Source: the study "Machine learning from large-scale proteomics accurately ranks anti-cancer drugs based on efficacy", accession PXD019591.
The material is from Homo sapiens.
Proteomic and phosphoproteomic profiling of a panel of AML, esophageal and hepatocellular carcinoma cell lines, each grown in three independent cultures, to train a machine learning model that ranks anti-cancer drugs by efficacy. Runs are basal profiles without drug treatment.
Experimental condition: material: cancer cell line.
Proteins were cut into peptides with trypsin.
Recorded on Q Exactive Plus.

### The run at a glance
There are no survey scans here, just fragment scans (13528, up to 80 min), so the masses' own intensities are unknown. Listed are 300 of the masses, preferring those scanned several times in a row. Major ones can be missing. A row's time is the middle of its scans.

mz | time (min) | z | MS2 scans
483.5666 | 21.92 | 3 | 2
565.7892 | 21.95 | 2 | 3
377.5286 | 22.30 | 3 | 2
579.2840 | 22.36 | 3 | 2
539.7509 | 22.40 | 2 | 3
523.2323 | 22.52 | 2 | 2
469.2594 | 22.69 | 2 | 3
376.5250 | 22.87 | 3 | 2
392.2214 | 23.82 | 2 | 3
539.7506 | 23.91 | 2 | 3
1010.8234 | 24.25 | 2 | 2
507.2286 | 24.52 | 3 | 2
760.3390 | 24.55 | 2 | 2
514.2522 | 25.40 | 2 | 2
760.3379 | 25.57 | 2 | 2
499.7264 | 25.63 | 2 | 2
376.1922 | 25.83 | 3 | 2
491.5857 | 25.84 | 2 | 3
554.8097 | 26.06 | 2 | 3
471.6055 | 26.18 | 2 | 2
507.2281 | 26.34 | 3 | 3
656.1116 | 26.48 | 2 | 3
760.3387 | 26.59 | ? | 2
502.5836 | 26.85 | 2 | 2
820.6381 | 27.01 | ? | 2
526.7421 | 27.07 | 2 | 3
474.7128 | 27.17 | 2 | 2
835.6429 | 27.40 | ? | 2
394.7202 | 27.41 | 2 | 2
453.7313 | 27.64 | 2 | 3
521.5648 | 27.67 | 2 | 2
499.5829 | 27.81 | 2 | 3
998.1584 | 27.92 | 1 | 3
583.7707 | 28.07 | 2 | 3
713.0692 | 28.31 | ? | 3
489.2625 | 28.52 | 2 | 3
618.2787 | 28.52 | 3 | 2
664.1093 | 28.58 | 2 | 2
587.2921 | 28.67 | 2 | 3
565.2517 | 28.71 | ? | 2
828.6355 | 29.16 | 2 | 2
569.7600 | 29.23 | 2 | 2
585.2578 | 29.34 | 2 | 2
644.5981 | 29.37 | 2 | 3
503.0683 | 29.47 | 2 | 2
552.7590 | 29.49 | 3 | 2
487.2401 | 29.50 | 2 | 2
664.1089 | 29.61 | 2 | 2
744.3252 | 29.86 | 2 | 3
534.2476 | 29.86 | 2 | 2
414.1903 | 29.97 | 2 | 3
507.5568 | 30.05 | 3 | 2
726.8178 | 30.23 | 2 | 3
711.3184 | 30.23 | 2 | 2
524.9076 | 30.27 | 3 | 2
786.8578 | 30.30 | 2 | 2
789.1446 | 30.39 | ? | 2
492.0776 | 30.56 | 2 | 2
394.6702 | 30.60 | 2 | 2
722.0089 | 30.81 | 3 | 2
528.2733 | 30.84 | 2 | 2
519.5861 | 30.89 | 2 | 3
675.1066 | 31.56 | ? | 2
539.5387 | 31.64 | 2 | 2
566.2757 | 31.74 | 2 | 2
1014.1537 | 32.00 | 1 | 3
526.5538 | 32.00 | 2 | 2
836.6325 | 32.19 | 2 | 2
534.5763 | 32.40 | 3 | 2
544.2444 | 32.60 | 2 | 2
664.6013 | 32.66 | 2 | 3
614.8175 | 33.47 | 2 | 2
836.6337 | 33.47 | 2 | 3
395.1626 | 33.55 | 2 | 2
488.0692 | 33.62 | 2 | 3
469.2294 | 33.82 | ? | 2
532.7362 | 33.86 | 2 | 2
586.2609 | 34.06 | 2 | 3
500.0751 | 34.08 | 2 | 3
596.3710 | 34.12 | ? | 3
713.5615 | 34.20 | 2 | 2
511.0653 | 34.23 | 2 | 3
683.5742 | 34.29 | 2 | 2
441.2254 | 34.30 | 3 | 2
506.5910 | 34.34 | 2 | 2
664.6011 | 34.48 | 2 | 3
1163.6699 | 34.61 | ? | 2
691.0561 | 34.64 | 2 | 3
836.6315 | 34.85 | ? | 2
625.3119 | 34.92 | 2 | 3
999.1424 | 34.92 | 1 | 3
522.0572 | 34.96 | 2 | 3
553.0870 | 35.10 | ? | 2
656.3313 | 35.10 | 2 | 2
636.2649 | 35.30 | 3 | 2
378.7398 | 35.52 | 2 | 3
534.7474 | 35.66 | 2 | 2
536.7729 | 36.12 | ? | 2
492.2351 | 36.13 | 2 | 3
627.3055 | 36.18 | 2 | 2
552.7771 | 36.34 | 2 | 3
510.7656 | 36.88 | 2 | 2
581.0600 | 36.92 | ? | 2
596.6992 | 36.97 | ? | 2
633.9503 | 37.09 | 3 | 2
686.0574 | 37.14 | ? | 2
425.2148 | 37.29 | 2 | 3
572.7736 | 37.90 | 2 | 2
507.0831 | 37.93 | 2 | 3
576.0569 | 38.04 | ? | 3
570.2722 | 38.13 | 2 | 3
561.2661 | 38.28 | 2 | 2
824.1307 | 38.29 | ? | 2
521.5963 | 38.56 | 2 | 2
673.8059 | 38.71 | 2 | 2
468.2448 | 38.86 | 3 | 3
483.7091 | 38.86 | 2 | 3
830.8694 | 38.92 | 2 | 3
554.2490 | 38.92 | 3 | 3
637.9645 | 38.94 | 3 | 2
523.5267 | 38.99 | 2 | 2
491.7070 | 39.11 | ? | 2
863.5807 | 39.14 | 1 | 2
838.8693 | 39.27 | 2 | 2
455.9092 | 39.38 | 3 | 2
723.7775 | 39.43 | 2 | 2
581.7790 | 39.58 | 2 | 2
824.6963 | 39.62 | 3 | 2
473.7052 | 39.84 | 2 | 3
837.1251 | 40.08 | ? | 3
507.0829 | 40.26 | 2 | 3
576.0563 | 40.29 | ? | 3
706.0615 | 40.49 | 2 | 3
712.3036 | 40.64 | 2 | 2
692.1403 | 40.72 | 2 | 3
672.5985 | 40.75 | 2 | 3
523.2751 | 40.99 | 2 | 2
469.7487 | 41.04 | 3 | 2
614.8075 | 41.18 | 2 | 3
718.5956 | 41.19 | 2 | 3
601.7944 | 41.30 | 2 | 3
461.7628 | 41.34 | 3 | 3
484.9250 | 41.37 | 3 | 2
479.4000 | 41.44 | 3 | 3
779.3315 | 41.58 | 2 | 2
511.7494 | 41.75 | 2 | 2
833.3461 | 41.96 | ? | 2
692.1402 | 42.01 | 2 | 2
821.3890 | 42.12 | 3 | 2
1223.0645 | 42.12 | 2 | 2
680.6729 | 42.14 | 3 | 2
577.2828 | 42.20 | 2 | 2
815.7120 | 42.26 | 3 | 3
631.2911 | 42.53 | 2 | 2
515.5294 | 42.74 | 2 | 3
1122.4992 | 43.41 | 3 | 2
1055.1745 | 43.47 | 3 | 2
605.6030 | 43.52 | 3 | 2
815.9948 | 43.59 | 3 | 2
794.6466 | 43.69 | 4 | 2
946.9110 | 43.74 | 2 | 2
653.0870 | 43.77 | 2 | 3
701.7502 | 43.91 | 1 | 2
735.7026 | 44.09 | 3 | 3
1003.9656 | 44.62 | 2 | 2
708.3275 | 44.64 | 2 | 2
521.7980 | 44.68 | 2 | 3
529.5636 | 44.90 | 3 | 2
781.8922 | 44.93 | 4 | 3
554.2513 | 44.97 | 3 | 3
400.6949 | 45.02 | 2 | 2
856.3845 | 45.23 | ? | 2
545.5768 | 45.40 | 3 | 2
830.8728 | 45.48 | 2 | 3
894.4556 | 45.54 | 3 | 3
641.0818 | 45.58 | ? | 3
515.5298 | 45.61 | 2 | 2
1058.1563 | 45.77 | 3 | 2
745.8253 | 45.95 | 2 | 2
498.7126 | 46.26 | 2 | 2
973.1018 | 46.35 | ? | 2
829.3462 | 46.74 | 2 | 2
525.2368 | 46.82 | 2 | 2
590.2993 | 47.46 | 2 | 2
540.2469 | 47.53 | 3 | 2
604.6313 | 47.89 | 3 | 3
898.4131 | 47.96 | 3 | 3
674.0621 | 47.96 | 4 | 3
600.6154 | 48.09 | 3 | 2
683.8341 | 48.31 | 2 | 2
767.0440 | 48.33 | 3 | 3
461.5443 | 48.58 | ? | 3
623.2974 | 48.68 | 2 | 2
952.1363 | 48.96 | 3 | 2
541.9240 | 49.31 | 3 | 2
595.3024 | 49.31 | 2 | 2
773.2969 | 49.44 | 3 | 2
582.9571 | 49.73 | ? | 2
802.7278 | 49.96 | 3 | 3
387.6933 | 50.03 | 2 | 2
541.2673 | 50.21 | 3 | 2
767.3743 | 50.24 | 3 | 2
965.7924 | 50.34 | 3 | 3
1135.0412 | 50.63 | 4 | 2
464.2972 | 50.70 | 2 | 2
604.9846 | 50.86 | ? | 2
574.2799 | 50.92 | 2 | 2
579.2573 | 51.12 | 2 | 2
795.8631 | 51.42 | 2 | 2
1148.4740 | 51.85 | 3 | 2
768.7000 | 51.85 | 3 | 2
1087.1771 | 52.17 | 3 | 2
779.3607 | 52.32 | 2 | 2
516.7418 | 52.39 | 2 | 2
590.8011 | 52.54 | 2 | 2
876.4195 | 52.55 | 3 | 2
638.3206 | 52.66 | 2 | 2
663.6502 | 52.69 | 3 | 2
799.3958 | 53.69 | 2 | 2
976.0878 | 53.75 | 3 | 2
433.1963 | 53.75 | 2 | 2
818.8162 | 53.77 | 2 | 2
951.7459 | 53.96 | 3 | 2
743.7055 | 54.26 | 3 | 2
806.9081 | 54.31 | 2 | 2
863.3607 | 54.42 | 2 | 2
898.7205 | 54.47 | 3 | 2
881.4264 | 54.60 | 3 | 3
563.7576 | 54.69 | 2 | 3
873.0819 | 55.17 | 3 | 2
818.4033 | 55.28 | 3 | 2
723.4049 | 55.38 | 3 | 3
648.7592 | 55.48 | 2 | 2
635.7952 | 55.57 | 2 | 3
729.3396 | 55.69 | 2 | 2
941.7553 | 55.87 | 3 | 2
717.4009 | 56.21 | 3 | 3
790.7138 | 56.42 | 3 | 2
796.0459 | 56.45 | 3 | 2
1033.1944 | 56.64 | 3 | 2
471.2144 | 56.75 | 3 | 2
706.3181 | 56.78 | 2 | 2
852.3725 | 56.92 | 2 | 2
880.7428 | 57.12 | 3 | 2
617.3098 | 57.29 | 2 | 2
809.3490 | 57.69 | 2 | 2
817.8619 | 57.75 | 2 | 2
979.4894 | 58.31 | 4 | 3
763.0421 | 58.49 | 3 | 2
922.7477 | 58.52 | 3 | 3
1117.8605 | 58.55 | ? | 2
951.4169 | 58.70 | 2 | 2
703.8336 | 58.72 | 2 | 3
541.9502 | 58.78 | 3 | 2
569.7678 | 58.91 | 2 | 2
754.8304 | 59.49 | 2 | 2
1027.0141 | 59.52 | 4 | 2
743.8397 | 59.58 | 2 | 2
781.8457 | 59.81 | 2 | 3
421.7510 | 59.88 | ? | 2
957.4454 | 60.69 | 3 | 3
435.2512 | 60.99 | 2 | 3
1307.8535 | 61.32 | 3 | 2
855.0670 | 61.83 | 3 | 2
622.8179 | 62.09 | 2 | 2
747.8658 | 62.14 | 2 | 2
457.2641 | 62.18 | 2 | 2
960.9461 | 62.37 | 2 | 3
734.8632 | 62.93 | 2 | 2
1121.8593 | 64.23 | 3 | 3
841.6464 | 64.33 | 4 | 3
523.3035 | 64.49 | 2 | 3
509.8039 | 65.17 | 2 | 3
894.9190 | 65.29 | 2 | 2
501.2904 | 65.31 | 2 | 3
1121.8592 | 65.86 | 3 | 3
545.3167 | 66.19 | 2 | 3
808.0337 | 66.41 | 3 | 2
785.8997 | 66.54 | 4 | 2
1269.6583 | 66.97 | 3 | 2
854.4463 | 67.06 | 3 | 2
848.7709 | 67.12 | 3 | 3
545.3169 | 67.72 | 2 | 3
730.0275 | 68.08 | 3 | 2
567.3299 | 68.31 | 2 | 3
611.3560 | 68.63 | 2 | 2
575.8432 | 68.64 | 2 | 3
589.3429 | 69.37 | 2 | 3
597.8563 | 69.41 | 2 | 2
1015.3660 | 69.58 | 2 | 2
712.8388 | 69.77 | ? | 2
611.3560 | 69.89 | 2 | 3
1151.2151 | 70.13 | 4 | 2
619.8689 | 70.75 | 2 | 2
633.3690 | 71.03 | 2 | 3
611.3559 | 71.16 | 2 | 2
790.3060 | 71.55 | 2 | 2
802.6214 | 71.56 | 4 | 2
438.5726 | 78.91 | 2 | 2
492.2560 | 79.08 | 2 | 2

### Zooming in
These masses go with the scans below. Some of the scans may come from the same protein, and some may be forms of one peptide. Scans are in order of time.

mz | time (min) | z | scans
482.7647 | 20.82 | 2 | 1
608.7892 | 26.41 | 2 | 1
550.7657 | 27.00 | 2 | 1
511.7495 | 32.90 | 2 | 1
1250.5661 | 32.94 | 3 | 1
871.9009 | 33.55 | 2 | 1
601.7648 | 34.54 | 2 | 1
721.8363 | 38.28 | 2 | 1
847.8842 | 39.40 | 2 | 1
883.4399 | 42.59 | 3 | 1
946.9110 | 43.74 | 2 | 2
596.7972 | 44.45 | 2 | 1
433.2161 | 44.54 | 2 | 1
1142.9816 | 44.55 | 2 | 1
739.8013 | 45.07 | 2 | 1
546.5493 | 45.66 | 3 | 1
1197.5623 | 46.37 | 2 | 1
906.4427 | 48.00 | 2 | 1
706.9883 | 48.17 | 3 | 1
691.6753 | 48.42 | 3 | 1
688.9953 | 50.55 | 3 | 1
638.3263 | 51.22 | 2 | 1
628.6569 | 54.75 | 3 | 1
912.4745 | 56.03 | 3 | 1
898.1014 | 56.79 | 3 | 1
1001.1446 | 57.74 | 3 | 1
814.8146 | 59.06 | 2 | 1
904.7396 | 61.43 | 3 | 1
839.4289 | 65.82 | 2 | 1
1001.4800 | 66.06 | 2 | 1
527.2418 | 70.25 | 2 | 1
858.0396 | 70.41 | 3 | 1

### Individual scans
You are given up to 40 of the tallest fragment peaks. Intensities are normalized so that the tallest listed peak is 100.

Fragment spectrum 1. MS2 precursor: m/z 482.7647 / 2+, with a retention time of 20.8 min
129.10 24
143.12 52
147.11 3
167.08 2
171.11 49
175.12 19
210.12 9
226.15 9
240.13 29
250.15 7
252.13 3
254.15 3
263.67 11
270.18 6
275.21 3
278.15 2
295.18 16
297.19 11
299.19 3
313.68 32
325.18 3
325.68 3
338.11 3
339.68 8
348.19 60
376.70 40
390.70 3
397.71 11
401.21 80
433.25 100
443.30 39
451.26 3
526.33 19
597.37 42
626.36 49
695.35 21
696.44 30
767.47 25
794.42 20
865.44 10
Identified fragments: y1 +K 147.11 | y2 +K 275.21 | y4 +PA 443.30 | y6 +AT[Phospho] 695.35 | y7 +V 794.42 | y7²⁺ 397.71 | y8 +A 865.44 | b2 +VA 171.11 | b3 +V 270.18 | y1-H2O 129.10 | y5-H3PO4 526.33 | y5-H3PO4²⁺ 263.67 | y6-H3PO4 597.37 | y6-H3PO4²⁺ 299.19 | y7-H3PO4 696.44 | y8-H3PO4 767.47 | a2 143.12 | int PAK 297.19
Potential peptides:
#1 VAVAT[Phospho]PAKK	0.99

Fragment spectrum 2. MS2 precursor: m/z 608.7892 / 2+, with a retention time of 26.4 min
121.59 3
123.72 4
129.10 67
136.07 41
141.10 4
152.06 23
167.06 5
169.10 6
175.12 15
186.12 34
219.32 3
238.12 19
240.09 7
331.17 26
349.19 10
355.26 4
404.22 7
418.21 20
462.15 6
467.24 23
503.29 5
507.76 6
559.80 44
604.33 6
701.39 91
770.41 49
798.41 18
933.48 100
Identified fragments: y1 +R 175.12 | y3 +QT 404.22 | y4 +V 503.29 | y5 +T 604.33 | y6 +P 701.39 | b2 +GK 186.12 | b3 +Y 349.19 | y7-H3PO4 770.41 | y8-H3PO4 933.48 | y8-H3PO4²⁺ 467.24 | b2-NH3 169.10 | b3-H2O 331.17 | b4-H3PO4 418.21 | p-H3PO4²⁺ 559.80
Potential peptides:
#1 GKYS[Phospho]PTVQTR	0.99

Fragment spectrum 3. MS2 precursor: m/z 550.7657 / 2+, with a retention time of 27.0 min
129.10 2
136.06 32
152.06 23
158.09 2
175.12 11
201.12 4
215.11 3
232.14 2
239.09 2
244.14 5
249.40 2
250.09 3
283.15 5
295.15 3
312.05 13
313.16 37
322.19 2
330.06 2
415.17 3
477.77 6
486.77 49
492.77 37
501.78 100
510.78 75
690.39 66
Identified fragments: y1 +R 175.12 | y2 +G 232.14 | y6 690.39 | b2 +RS 244.14 | y1-NH3 158.09 | y2-NH3 215.11 | b3-H3PO4 313.16 | p-H3PO4²⁺ 501.78
Potential peptides:
#1 RSS[Phospho]PVYVGR	0.98

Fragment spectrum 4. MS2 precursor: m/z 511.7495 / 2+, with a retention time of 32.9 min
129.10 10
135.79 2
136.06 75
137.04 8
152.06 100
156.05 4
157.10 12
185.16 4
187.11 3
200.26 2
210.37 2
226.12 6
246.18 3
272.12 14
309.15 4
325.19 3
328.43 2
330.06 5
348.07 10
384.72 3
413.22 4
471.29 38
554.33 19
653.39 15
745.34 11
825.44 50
Identified fragments: y2 +VK 246.18 | y4 +PQ 471.29 | b2 +VG 157.10 | b3 +D 272.12 | y5-H3PO4 554.33 | y6-H3PO4 653.39 | y7-H3PO4²⁺ 384.72 | y8-H3PO4 825.44 | y8-H3PO4²⁺ 413.22 | a2 129.10 | int PQ 226.12 | int PQV 325.19
Potential peptides:
#1 VGDVT[Phospho]PQVK	0.99

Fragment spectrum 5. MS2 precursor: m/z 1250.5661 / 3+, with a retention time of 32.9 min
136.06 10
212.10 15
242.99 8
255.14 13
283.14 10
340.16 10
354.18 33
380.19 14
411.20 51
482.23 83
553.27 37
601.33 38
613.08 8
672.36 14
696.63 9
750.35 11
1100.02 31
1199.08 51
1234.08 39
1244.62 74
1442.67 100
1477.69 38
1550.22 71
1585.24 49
Identified fragments: none made
Potential peptides: not identified

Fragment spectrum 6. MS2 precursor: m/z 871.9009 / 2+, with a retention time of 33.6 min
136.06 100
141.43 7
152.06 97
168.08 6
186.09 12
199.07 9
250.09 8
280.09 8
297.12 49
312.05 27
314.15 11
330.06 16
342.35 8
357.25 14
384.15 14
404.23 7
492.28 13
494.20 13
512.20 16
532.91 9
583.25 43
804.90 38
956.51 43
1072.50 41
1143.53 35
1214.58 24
Identified fragments: y3 +PIK 357.25 | y10 1072.50 | y11 +A 1143.53 | y12 +A 1214.58 | b2 +QG 186.09 | b3 +Q 314.15 | b2-H2O 168.08 | b3-NH3 297.12 | b4-NH3 384.15 | b5-NH3 512.20 | b6-NH3 583.25
Potential peptides:
#1 QGQSQAASSSSVTS[Phospho]PIK	0.60
#2 QGQSQAASSSSVT[Phospho]SPIK	0.10
#3 QGQSQAASSSS[Phospho]VTSPIK	0.05
#4 QGQSQAASSS[Phospho]SVTSPIK	0.05

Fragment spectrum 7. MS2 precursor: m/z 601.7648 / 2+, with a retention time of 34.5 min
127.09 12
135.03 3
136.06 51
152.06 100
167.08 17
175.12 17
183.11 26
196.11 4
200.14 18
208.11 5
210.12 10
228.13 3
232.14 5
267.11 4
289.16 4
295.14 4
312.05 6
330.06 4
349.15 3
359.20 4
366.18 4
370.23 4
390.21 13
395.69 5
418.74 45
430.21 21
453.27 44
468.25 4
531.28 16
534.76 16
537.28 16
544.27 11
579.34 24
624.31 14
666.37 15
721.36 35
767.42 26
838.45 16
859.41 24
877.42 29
Identified fragments: y1 +R 175.12 | y2 +N 289.16 | y3 +T 390.21 | y4 +F 537.28 | y5 +S 624.31 | y6 +P 721.36 | b2 +QV 228.13 | y7-H3PO4²⁺ 395.69 | y8-H3PO4 877.42 | b2-H2O 210.12 | a2 200.14
Potential peptides:
#1 QVSS[Phospho]PSFTNR	0.95

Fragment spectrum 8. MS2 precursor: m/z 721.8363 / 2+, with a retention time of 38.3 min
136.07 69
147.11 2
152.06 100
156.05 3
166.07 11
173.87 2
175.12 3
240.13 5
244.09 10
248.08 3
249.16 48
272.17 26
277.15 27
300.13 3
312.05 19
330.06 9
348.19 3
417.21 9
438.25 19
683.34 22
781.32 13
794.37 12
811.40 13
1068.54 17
Identified fragments: y1 +R 175.12 | y2 +P 272.17 | y7 781.32 | b2 +YI 277.15 | b3 +A 348.19 | y4-H3PO4 438.25 | y7-H3PO4 683.34 | y8-H3PO4 811.40 | y11-H3PO4 1068.54 | b4-H2O 417.21 | a2 249.16
Potential peptides:
#1 YIASVQGSTPS[Phospho]PR	0.95

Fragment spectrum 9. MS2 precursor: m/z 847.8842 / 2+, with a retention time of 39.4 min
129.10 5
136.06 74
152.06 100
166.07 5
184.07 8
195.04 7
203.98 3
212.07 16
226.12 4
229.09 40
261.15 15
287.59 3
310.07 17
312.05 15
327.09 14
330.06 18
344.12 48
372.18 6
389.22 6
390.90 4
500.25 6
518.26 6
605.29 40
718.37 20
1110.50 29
Identified fragments: y2 +NK 261.15 | y3 +Q 389.22 | y4 +E 518.26 | y5 +S 605.29 | y6 +L 718.37 | y9 +DNY 1110.50 | b2 +NN 229.09 | b3 +D 344.12 | y1-H2O 129.10 | y3-NH3 372.18 | y4-H2O 500.25 | b2-NH3 212.07 | b3-NH3 327.09
Potential peptides:
#1 NNDLQDNYLSEQNK	0.99

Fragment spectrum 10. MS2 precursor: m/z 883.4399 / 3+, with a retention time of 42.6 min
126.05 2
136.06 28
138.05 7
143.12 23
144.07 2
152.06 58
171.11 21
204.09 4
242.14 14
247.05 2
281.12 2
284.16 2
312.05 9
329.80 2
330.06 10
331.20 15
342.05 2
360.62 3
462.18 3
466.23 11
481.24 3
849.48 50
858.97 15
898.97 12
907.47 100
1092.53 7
Identified fragments: none made
Potential peptides: unidentified

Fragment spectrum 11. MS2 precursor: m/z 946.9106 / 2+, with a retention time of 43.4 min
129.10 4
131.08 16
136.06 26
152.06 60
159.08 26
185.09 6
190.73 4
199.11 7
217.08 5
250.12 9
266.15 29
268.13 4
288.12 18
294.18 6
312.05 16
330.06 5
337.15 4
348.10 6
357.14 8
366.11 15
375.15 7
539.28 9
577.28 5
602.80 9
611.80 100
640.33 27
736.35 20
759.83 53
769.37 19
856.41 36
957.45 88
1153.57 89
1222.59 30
Identified fragments: y2 +FK 294.18 | y5 +GST 539.28 | y6 +T 640.33 | y7 +E 769.37 | y8 +S 856.41 | y9 +T 957.45 | y11 +PV 1153.57 | y11²⁺ 577.28 | y14²⁺ +PTS[Phospho] 759.83 | b2 +SA 159.08 | b3 +E 288.12 | b4 +S 375.15 | y1-H2O 129.10 | y12-H3PO4 1222.59 | y12-H3PO4²⁺ 611.80 | b4-H2O 357.14 | a2 131.08 | int SP 185.09 | int PT 199.11 | int ES 217.08 | int PTS[Phospho]-H2O 348.10 | int PTS[Phospho] 366.11
Potential peptides:
#1 SAESPTS[Phospho]PVTSETGSTFK	0.98

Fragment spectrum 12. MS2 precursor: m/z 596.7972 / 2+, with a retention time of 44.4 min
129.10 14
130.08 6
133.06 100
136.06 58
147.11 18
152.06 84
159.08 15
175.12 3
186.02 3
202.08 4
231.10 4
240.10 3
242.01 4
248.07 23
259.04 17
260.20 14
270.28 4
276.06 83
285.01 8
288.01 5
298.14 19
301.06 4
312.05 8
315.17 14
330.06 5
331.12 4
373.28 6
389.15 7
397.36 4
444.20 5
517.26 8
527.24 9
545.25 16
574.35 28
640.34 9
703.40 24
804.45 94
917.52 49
Identified fragments: y1 +K 147.11 | y2 +I 260.20 | y3 +L 373.28 | y5 +SN 574.35 | y6 +E 703.40 | y7 +T 804.45 | y8 +L 917.52 | b2 +DC[Carbamidomethyl] 276.06 | b3 +L 389.15 | y1-H2O 129.10 | y1-NH3 130.08 | a2 248.07 | int SN 202.08 | int TE 231.10 | int SNL 315.17 | int ESN 331.12 | int ESNL 444.20
Potential peptides:
#1 DC[Carbamidomethyl]LTESNLIK	0.99

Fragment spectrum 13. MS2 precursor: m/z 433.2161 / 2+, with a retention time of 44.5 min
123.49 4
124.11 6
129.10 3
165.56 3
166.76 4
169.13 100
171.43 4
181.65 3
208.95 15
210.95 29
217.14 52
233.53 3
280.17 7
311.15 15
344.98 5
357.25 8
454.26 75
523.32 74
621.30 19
Identified fragments: y3 +PLK 357.25 | y5 +PS[Phospho] 621.30 | y5²⁺ 311.15 | y1-H2O 129.10 | y5-H3PO4 523.32 | a2 217.14
Potential peptides:
#1 LMPS[Phospho]PLK	0.85

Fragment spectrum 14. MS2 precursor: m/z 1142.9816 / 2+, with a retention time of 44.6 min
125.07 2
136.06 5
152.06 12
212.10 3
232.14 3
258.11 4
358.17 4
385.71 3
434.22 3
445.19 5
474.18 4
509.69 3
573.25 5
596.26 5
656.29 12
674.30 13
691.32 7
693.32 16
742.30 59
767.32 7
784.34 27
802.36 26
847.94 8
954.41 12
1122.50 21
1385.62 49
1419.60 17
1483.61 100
Identified fragments: y2 +GR 232.14 | y4 +AM 434.22 | y10 954.41 | y12 +PA 1122.50 | y15 +PPS[Phospho] 1483.61 | y15²⁺ 742.30 | b4 445.19 | b5 +Q 573.25 | b6 +T 674.30 | b7 +Q 802.36 | y13-H3PO4²⁺ 596.26 | y15-H3PO4 1385.62 | y15-CH4SO 1419.60 | y15-H3PO4²⁺ 693.32 | b6-H2O 656.29 | b7-H2O 784.34 | int EQ 258.11 | int QTQ 358.17 | int SEEQ 474.18
Potential peptides:
#1 VSEEQTQPPS[Phospho]PAGAGM[Oxidation]STAMGR	0.85

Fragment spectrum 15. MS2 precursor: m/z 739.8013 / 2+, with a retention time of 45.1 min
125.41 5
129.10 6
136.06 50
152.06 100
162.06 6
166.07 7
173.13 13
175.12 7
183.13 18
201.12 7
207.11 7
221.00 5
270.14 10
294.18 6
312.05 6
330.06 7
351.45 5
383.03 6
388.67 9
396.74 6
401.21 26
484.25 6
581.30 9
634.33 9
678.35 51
Identified fragments: y1 +R 175.12 | y3 +PE 401.21 | y6²⁺ +PPT[Phospho] 388.67 | b2 +VT 201.12 | y4-H3PO4 484.25 | y5-H3PO4 581.30 | y6-H3PO4 678.35 | b3-H3PO4 270.14 | a2 173.13
Potential peptides:
#1 VTS[Phospho]FSTPPT[Phospho]PER	0.40
#2 VTSFST[Phospho]PPT[Phospho]PER	0.35
#3 VTSFS[Phospho]TPPT[Phospho]PER	0.15

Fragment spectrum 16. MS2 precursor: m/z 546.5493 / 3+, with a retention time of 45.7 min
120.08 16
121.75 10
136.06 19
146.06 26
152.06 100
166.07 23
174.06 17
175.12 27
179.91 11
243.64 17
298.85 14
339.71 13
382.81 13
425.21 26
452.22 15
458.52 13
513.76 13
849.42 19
Identified fragments: y1 +R 175.12 | y3 +NY 452.22 | y7 849.42 | y7²⁺ 425.21 | b1 +[Acetyl]-M 174.06 | a1 146.06
Potential peptides:
#1 [Acetyl]-METM[Oxidation]AS[Phospho]PGKDNYR	0.75
#2 [Acetyl]-MET[Phospho]M[Oxidation]ASPGKDNYR	0.10

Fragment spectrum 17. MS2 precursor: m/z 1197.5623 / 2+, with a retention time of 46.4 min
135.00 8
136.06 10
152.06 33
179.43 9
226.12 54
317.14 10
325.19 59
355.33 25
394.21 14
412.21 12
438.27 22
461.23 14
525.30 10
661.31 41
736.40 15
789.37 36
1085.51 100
Identified fragments: y4 461.23 | y6 +AE 661.31 | y7 +Q 789.37 | y10 +PAQ 1085.51 | b5-H2O 412.21 | b8-H2O 736.40 | int PQ 226.12 | int PQV 325.19 | int PQVL 438.27 | int PQVLS 525.30
Potential peptides:
#1 LGSTAPQVLSTSS[Phospho]PAQQAENEAK	0.25
#2 LGST[Phospho]APQVLSTSSPAQQAENEAK	0.10
#3 LGS[Phospho]TAPQVLSTSSPAQQAENEAK	0.10
#4 LGSTAPQVLS[Phospho]TSSPAQQAENEAK	0.05

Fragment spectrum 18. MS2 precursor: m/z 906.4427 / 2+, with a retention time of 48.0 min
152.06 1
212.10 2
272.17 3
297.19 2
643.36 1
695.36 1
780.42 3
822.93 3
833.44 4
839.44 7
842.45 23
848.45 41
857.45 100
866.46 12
Identified fragments: y2 +PR 272.17 | y6 643.36 | b3 +PGG 212.10 | y14-H3PO4²⁺ 695.36 | y16-H3PO4²⁺ 780.42 | p-H3PO4²⁺ 857.45
Potential peptides:
#1 PGGLGS[Phospho]SSLYGLGASRPR	0.30
#2 PGGLGSSS[Phospho]LYGLGASRPR	0.25
#3 PGGLGSS[Phospho]SLYGLGASRPR	0.25

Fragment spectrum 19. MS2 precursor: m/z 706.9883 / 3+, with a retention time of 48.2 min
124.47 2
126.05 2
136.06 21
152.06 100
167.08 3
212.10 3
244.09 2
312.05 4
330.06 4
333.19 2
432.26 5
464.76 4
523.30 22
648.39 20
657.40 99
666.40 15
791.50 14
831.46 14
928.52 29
Identified fragments: y3 +SAR 333.19 | y4 +V 432.26 | y9 831.46 | y10 +P 928.52 | y10²⁺ 464.76
Potential peptides:
#1 EMSPS[Phospho]PPAAQDPGGTALVSAR	0.35
#2 EMS[Phospho]PSPPAAQDPGGTALVSAR	0.25

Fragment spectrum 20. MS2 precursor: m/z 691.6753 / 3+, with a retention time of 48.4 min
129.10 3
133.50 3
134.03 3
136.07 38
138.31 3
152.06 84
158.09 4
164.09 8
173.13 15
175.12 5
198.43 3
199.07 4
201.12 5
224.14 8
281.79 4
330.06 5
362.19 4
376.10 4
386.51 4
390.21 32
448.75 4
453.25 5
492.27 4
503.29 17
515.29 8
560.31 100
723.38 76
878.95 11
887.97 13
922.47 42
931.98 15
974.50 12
Identified fragments: y1 +R 175.12 | y4 +GAS 390.21 | y5 +L 503.29 | y6 +G 560.31 | y7 +Y 723.38 | y7²⁺ 362.19 | b2 +LS 201.12 | b5 +SAR 515.29 | b10²⁺ 448.75 | b11²⁺ +S 492.27 | y1-NH3 158.09 | y9-H3PO4²⁺ 453.25 | y19-H3PO4²⁺ 887.97 | a2 173.13
Potential peptides:
#1 LSSARPGGLGSSS[Phospho]LYGLGASR	0.55
#2 LSSARPGGLGSS[Phospho]SLYGLGASR	0.35
#3 LSSARPGGLGS[Phospho]SSLYGLGASR	0.10

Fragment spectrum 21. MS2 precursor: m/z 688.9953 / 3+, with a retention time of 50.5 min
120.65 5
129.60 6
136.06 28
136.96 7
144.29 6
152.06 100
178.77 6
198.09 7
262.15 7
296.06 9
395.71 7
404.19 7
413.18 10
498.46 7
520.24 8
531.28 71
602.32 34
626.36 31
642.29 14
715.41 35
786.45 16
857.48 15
Identified fragments: y5 531.28 | y6 +A 602.32 | y7 +L 715.41 | y8 +A 786.45 | y9 +A 857.48 | b3 +S[Phospho]GA 296.06 | b3-H3PO4 198.09 | b6-H3PO4 413.18 | b9-H3PO4 642.29
Potential peptides:
#1 S[Phospho]GASGASAAPAASAAAALAPSATR	0.75
#2 SGAS[Phospho]GASAAPAASAAAALAPSATR	0.10

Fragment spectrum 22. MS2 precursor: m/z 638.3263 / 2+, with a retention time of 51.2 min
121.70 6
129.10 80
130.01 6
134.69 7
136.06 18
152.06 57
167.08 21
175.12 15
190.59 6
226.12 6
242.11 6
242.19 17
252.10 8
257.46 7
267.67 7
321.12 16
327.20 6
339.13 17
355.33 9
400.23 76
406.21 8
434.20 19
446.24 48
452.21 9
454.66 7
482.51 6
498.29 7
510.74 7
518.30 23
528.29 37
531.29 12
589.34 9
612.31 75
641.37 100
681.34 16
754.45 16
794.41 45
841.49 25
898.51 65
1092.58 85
Identified fragments: y1 +R 175.12 | y3 +PQ 400.23 | y4 +Q 528.29 | y5 +I 641.37 | y6 +I 754.45 | y7 +S 841.49 | y8 +G 898.51 | y9²⁺ +P 498.29 | p-H3PO4²⁺ 589.34 | int PGS 242.11
Potential peptides:
#1 LS[Phospho]PGSIIQPQR	0.99

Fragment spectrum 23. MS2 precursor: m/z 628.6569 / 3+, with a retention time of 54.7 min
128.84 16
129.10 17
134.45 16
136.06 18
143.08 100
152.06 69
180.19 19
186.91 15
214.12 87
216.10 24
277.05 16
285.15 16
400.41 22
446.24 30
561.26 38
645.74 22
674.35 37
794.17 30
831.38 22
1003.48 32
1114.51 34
Identified fragments: y4 446.24 | y5 +D 561.26 | y6 +I 674.35 | y9 +NTN 1003.48 | b1 +[Carbamyl]-V 143.08 | b2 +A 214.12 | b3 +A 285.15 | y1-H2O 129.10 | y10-NH3 1114.51 | int NT 216.10
Potential peptides:
#1 [Carbamyl]-VAAQNLIQNTNIDNGQK	0.40

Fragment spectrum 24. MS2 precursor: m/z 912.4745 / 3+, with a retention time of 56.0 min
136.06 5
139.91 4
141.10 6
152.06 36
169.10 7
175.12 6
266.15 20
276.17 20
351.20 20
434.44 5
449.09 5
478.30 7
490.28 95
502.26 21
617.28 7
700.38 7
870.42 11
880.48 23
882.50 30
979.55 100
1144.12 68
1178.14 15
Identified fragments: y1 +R 175.12 | y2 +T 276.17 | y4 +PE 502.26 | y8 882.50 | y9 +P 979.55 | y9²⁺ 490.28 | y22²⁺ 1144.12 | b2 +AP 169.10 | b4-H3PO4 351.20 | b14-H3PO4²⁺ 700.38 | b17-NH3²⁺ 870.42 | a2 141.10 | int PPA 266.15 | int PPALV 478.30
Potential peptides:
#1 APLS[Phospho]PSLNSRPSPISATPPALVPETR	0.85

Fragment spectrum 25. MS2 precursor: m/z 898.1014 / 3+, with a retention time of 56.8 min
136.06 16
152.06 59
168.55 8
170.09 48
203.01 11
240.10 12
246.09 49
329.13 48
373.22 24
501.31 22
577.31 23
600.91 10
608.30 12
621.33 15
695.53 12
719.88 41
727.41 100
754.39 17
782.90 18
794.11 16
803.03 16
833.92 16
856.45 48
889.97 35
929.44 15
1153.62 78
Identified fragments: y3 +PTR 373.22 | y4 +K 501.31 | y6 +PE 727.41 | y7 +E 856.45 | y10 +PTV 1153.62 | y10²⁺ 577.31 | y13²⁺ +PTS 719.88 | b2 +NM 246.09 | y14-H3PO4²⁺ 754.39 | y15-H3PO4²⁺ 782.90 | y17-H3PO4²⁺ 889.97 | b3-H2O 329.13
Potential peptides:
#1 NMTVEQLLTGS[Phospho]PTSPTVEPEKPTR	0.85

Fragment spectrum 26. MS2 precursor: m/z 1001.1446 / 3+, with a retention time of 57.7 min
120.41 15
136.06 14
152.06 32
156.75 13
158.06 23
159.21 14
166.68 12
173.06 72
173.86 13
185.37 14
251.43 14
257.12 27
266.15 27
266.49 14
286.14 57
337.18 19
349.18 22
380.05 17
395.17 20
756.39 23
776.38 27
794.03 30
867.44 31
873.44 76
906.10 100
Identified fragments: none made
Potential peptides: none found

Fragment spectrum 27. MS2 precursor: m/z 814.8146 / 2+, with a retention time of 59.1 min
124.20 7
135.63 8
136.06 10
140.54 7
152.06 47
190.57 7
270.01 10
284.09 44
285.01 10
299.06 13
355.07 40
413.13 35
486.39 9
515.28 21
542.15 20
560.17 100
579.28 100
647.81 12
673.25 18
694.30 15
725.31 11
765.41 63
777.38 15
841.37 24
Identified fragments: none made
Potential peptides: no peptide assigned

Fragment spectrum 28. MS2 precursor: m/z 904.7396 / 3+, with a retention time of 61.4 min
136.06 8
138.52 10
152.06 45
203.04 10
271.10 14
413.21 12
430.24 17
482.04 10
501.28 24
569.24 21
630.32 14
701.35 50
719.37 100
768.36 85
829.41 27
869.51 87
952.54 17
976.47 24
Identified fragments: y4 430.24 | y5 +A 501.28 | y6 +E 630.32 | y7 +A 701.35 | y8 +Q 829.41 | y9 +F 976.47 | y4-NH3 413.21 | b3-H3PO4 271.10
Potential peptides:
#1 S[Phospho]NSAPLIHGLSDTS[Phospho]PVFQAEAPSAR	0.30
#2 SNS[Phospho]APLIHGLSDTS[Phospho]PVFQAEAPSAR	0.20
#3 SNSAPLIHGLS[Phospho]DTS[Phospho]PVFQAEAPSAR	0.05
#4 S[Phospho]NSAPLIHGLSDT[Phospho]SPVFQAEAPSAR	0.05

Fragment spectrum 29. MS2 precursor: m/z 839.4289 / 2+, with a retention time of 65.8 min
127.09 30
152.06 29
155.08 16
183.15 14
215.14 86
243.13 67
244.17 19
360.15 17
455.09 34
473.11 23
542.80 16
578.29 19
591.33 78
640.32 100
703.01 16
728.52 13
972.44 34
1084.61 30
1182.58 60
Identified fragments: y2 +PK 244.17 | y8 972.44 | y10 +PL 1182.58 | y11²⁺ +P 640.32 | b2 +EL 243.13 | y10-H3PO4 1084.61 | y10-H3PO4²⁺ 542.80 | y11-H3PO4²⁺ 591.33 | a2 215.14 | int GP-CO 127.09 | int GP 155.08
Potential peptides:
#1 ELVGPPLAETVFT[Phospho]PK	0.75
#2 ELVGPPLAET[Phospho]VFTPK	0.15

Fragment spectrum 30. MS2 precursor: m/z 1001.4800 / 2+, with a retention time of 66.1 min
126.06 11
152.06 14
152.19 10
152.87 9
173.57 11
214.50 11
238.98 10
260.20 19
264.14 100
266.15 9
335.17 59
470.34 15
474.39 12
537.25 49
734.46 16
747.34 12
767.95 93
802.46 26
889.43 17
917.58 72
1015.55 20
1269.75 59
Identified fragments: y2 +IK 260.20 | y4 +PI 470.34 | y9 1015.55 | y9-H3PO4 917.58 | y13-H3PO4 1269.75 | y16-H3PO4²⁺ 767.95 | b6-H3PO4 537.25 | b10-H3PO4 889.43 | int PPA 266.15
Potential peptides:
#1 MAS[Phospho]PPAPSPAPPAIS[Phospho]PIIK	0.90

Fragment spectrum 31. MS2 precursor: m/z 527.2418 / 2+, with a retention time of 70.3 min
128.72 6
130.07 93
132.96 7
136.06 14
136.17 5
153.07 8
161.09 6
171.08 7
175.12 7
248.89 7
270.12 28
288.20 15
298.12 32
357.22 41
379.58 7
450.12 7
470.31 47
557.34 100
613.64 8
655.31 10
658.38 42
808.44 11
Identified fragments: y1 +R 175.12 | y2 +L 288.20 | y5 +SLS[Phospho] 655.31 | b2 +[Gln->pyro-Glu]-QW 298.12 | y3-H3PO4 357.22 | y4-H3PO4 470.31 | y5-H3PO4 557.34 | y6-H3PO4 658.38 | a2 270.12
Potential peptides:
#1 [Gln->pyro-Glu]-QWTSLS[Phospho]LR	0.99

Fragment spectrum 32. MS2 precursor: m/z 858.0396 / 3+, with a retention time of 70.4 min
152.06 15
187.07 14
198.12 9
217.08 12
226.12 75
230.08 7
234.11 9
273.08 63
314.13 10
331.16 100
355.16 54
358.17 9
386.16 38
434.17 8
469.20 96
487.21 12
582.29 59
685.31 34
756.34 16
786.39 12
Identified fragments: y2 +QS 234.11 | y3 +P 331.16 | y6 +PQE 685.31 | y7 +A 756.34 | b2 +[Carbamyl]-DN 273.08 | b3 +L 386.16 | b4 +T 487.21 | y2-NH3 217.08 | y3-NH3 314.13 | b4-H2O 469.20 | b5-H2O 582.29 | a3 358.17 | int AD 187.07 | int PQ-CO 198.12 | int PQ 226.12 | int DN 230.08 | int PQE 355.16
Potential peptides:
#1 [Carbamyl]-DNLTLWTADNAGEEGGEAPQEPQS	0.40

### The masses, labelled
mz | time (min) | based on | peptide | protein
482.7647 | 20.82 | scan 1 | VAVAT[Phospho]PAKK | NCL
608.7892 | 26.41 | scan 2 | GKYS[Phospho]PTVQTR | PPL
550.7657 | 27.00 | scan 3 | RSS[Phospho]PVYVGR | TGM2
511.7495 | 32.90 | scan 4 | VGDVT[Phospho]PQVK | TCOF1
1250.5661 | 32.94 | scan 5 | unknown | -
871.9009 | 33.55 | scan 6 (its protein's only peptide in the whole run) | QGQSQAASSSSVTS[Phospho]PIK (site uncertain) | CCNT2 (rests on one peptide)
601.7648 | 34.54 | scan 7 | QVSS[Phospho]PSFTNR | LUZP1
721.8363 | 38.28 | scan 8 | YIASVQGSTPS[Phospho]PR | RANBP2
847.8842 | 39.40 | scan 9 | NNDLQDNYLSEQNK | LUZP1
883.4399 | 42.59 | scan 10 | unknown | -
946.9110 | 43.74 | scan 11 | SAESPTS[Phospho]PVTSETGSTFK | AKAP12
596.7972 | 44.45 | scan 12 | DC[Carbamidomethyl]LTESNLIK | TGM2
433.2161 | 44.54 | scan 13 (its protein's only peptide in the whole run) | LMPS[Phospho]PLK | KIF18A (rests on one peptide)
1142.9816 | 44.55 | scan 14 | VSEEQTQPPS[Phospho]PAGAGM[Oxidation]STAMGR | IFI16
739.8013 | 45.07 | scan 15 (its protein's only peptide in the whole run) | VTS[Phospho]FSTPPT[Phospho]PER (site uncertain) | KIAA0930 (rests on one peptide)
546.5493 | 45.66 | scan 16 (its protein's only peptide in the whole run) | [Acetyl]-METM[Oxidation]AS[Phospho]PGKDNYR (site uncertain) | KPNA6 (rests on one peptide)
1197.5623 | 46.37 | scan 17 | LGSTAPQVLSTSS[Phospho]PAQQAENEAK (only a guess) | NSFL1C, if the peptide is right
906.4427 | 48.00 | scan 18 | PGGLGS[Phospho]SSLYGLGASRPR (site uncertain) | KRT7 (or a close relative)
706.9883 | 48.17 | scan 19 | EMSPS[Phospho]PPAAQDPGGTALVSAR (only a guess) | CEP170B, if the peptide is right
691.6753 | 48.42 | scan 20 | LSSARPGGLGSSS[Phospho]LYGLGASR (site uncertain) | KRT7 (or a close relative)
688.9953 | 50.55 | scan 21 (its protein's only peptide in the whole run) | S[Phospho]GASGASAAPAASAAAALAPSATR (site uncertain) | CENPV (rests on one peptide)
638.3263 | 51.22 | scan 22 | LS[Phospho]PGSIIQPQR | NCOR2
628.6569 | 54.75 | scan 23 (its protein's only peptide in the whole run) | [Carbamyl]-VAAQNLIQNTNIDNGQK (only a guess) | MED29, if the peptide is right (rests on one peptide)
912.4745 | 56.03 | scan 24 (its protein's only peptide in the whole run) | APLS[Phospho]PSLNSRPSPISATPPALVPETR | FBXO42 (rests on one peptide)
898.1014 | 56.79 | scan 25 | NMTVEQLLTGS[Phospho]PTSPTVEPEKPTR | UBE2O
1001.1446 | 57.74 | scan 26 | unknown | -
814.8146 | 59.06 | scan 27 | unknown | -
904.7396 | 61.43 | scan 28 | S[Phospho]NSAPLIHGLSDTS[Phospho]PVFQAEAPSAR (only a guess) | PABIR1, if the peptide is right
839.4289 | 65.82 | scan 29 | ELVGPPLAETVFT[Phospho]PK (site uncertain) | RANBP2
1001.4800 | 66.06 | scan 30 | MAS[Phospho]PPAPSPAPPAIS[Phospho]PIIK | CDC42EP1
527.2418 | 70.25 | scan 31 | [Gln->pyro-Glu]-QWTSLS[Phospho]LR | LIMA1
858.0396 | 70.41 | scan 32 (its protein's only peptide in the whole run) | [Carbamyl]-DNLTLWTADNAGEEGGEAPQEPQS (only a guess) | SFN, if the peptide is right (rests on one peptide)

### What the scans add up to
- Scans 3 and 12: 2 peptides of Protein-glutamine gamma-glutamyltransferase 2 (TGM2, P21980). These scans cover residues 214-222 and 553-562 of its 687 residues.
- Scans 7 and 9: 2 peptides of Leucine zipper protein 1 (LUZP1, Q86V48). These scans cover residues 319-332 and 420-429 of its 1076 residues.
- Scans 8 and 29: 2 peptides of E3 SUMO-protein ligase RanBP2 (RANBP2, P49792). These scans cover residues 11-23 and 1384-1398 of its 3224 residues.
- Scans 18 and 20: 2 peptides of Keratin, type II cytoskeletal 7 (KRT7, P08729). These scans cover residues 26-48 of its 469 residues.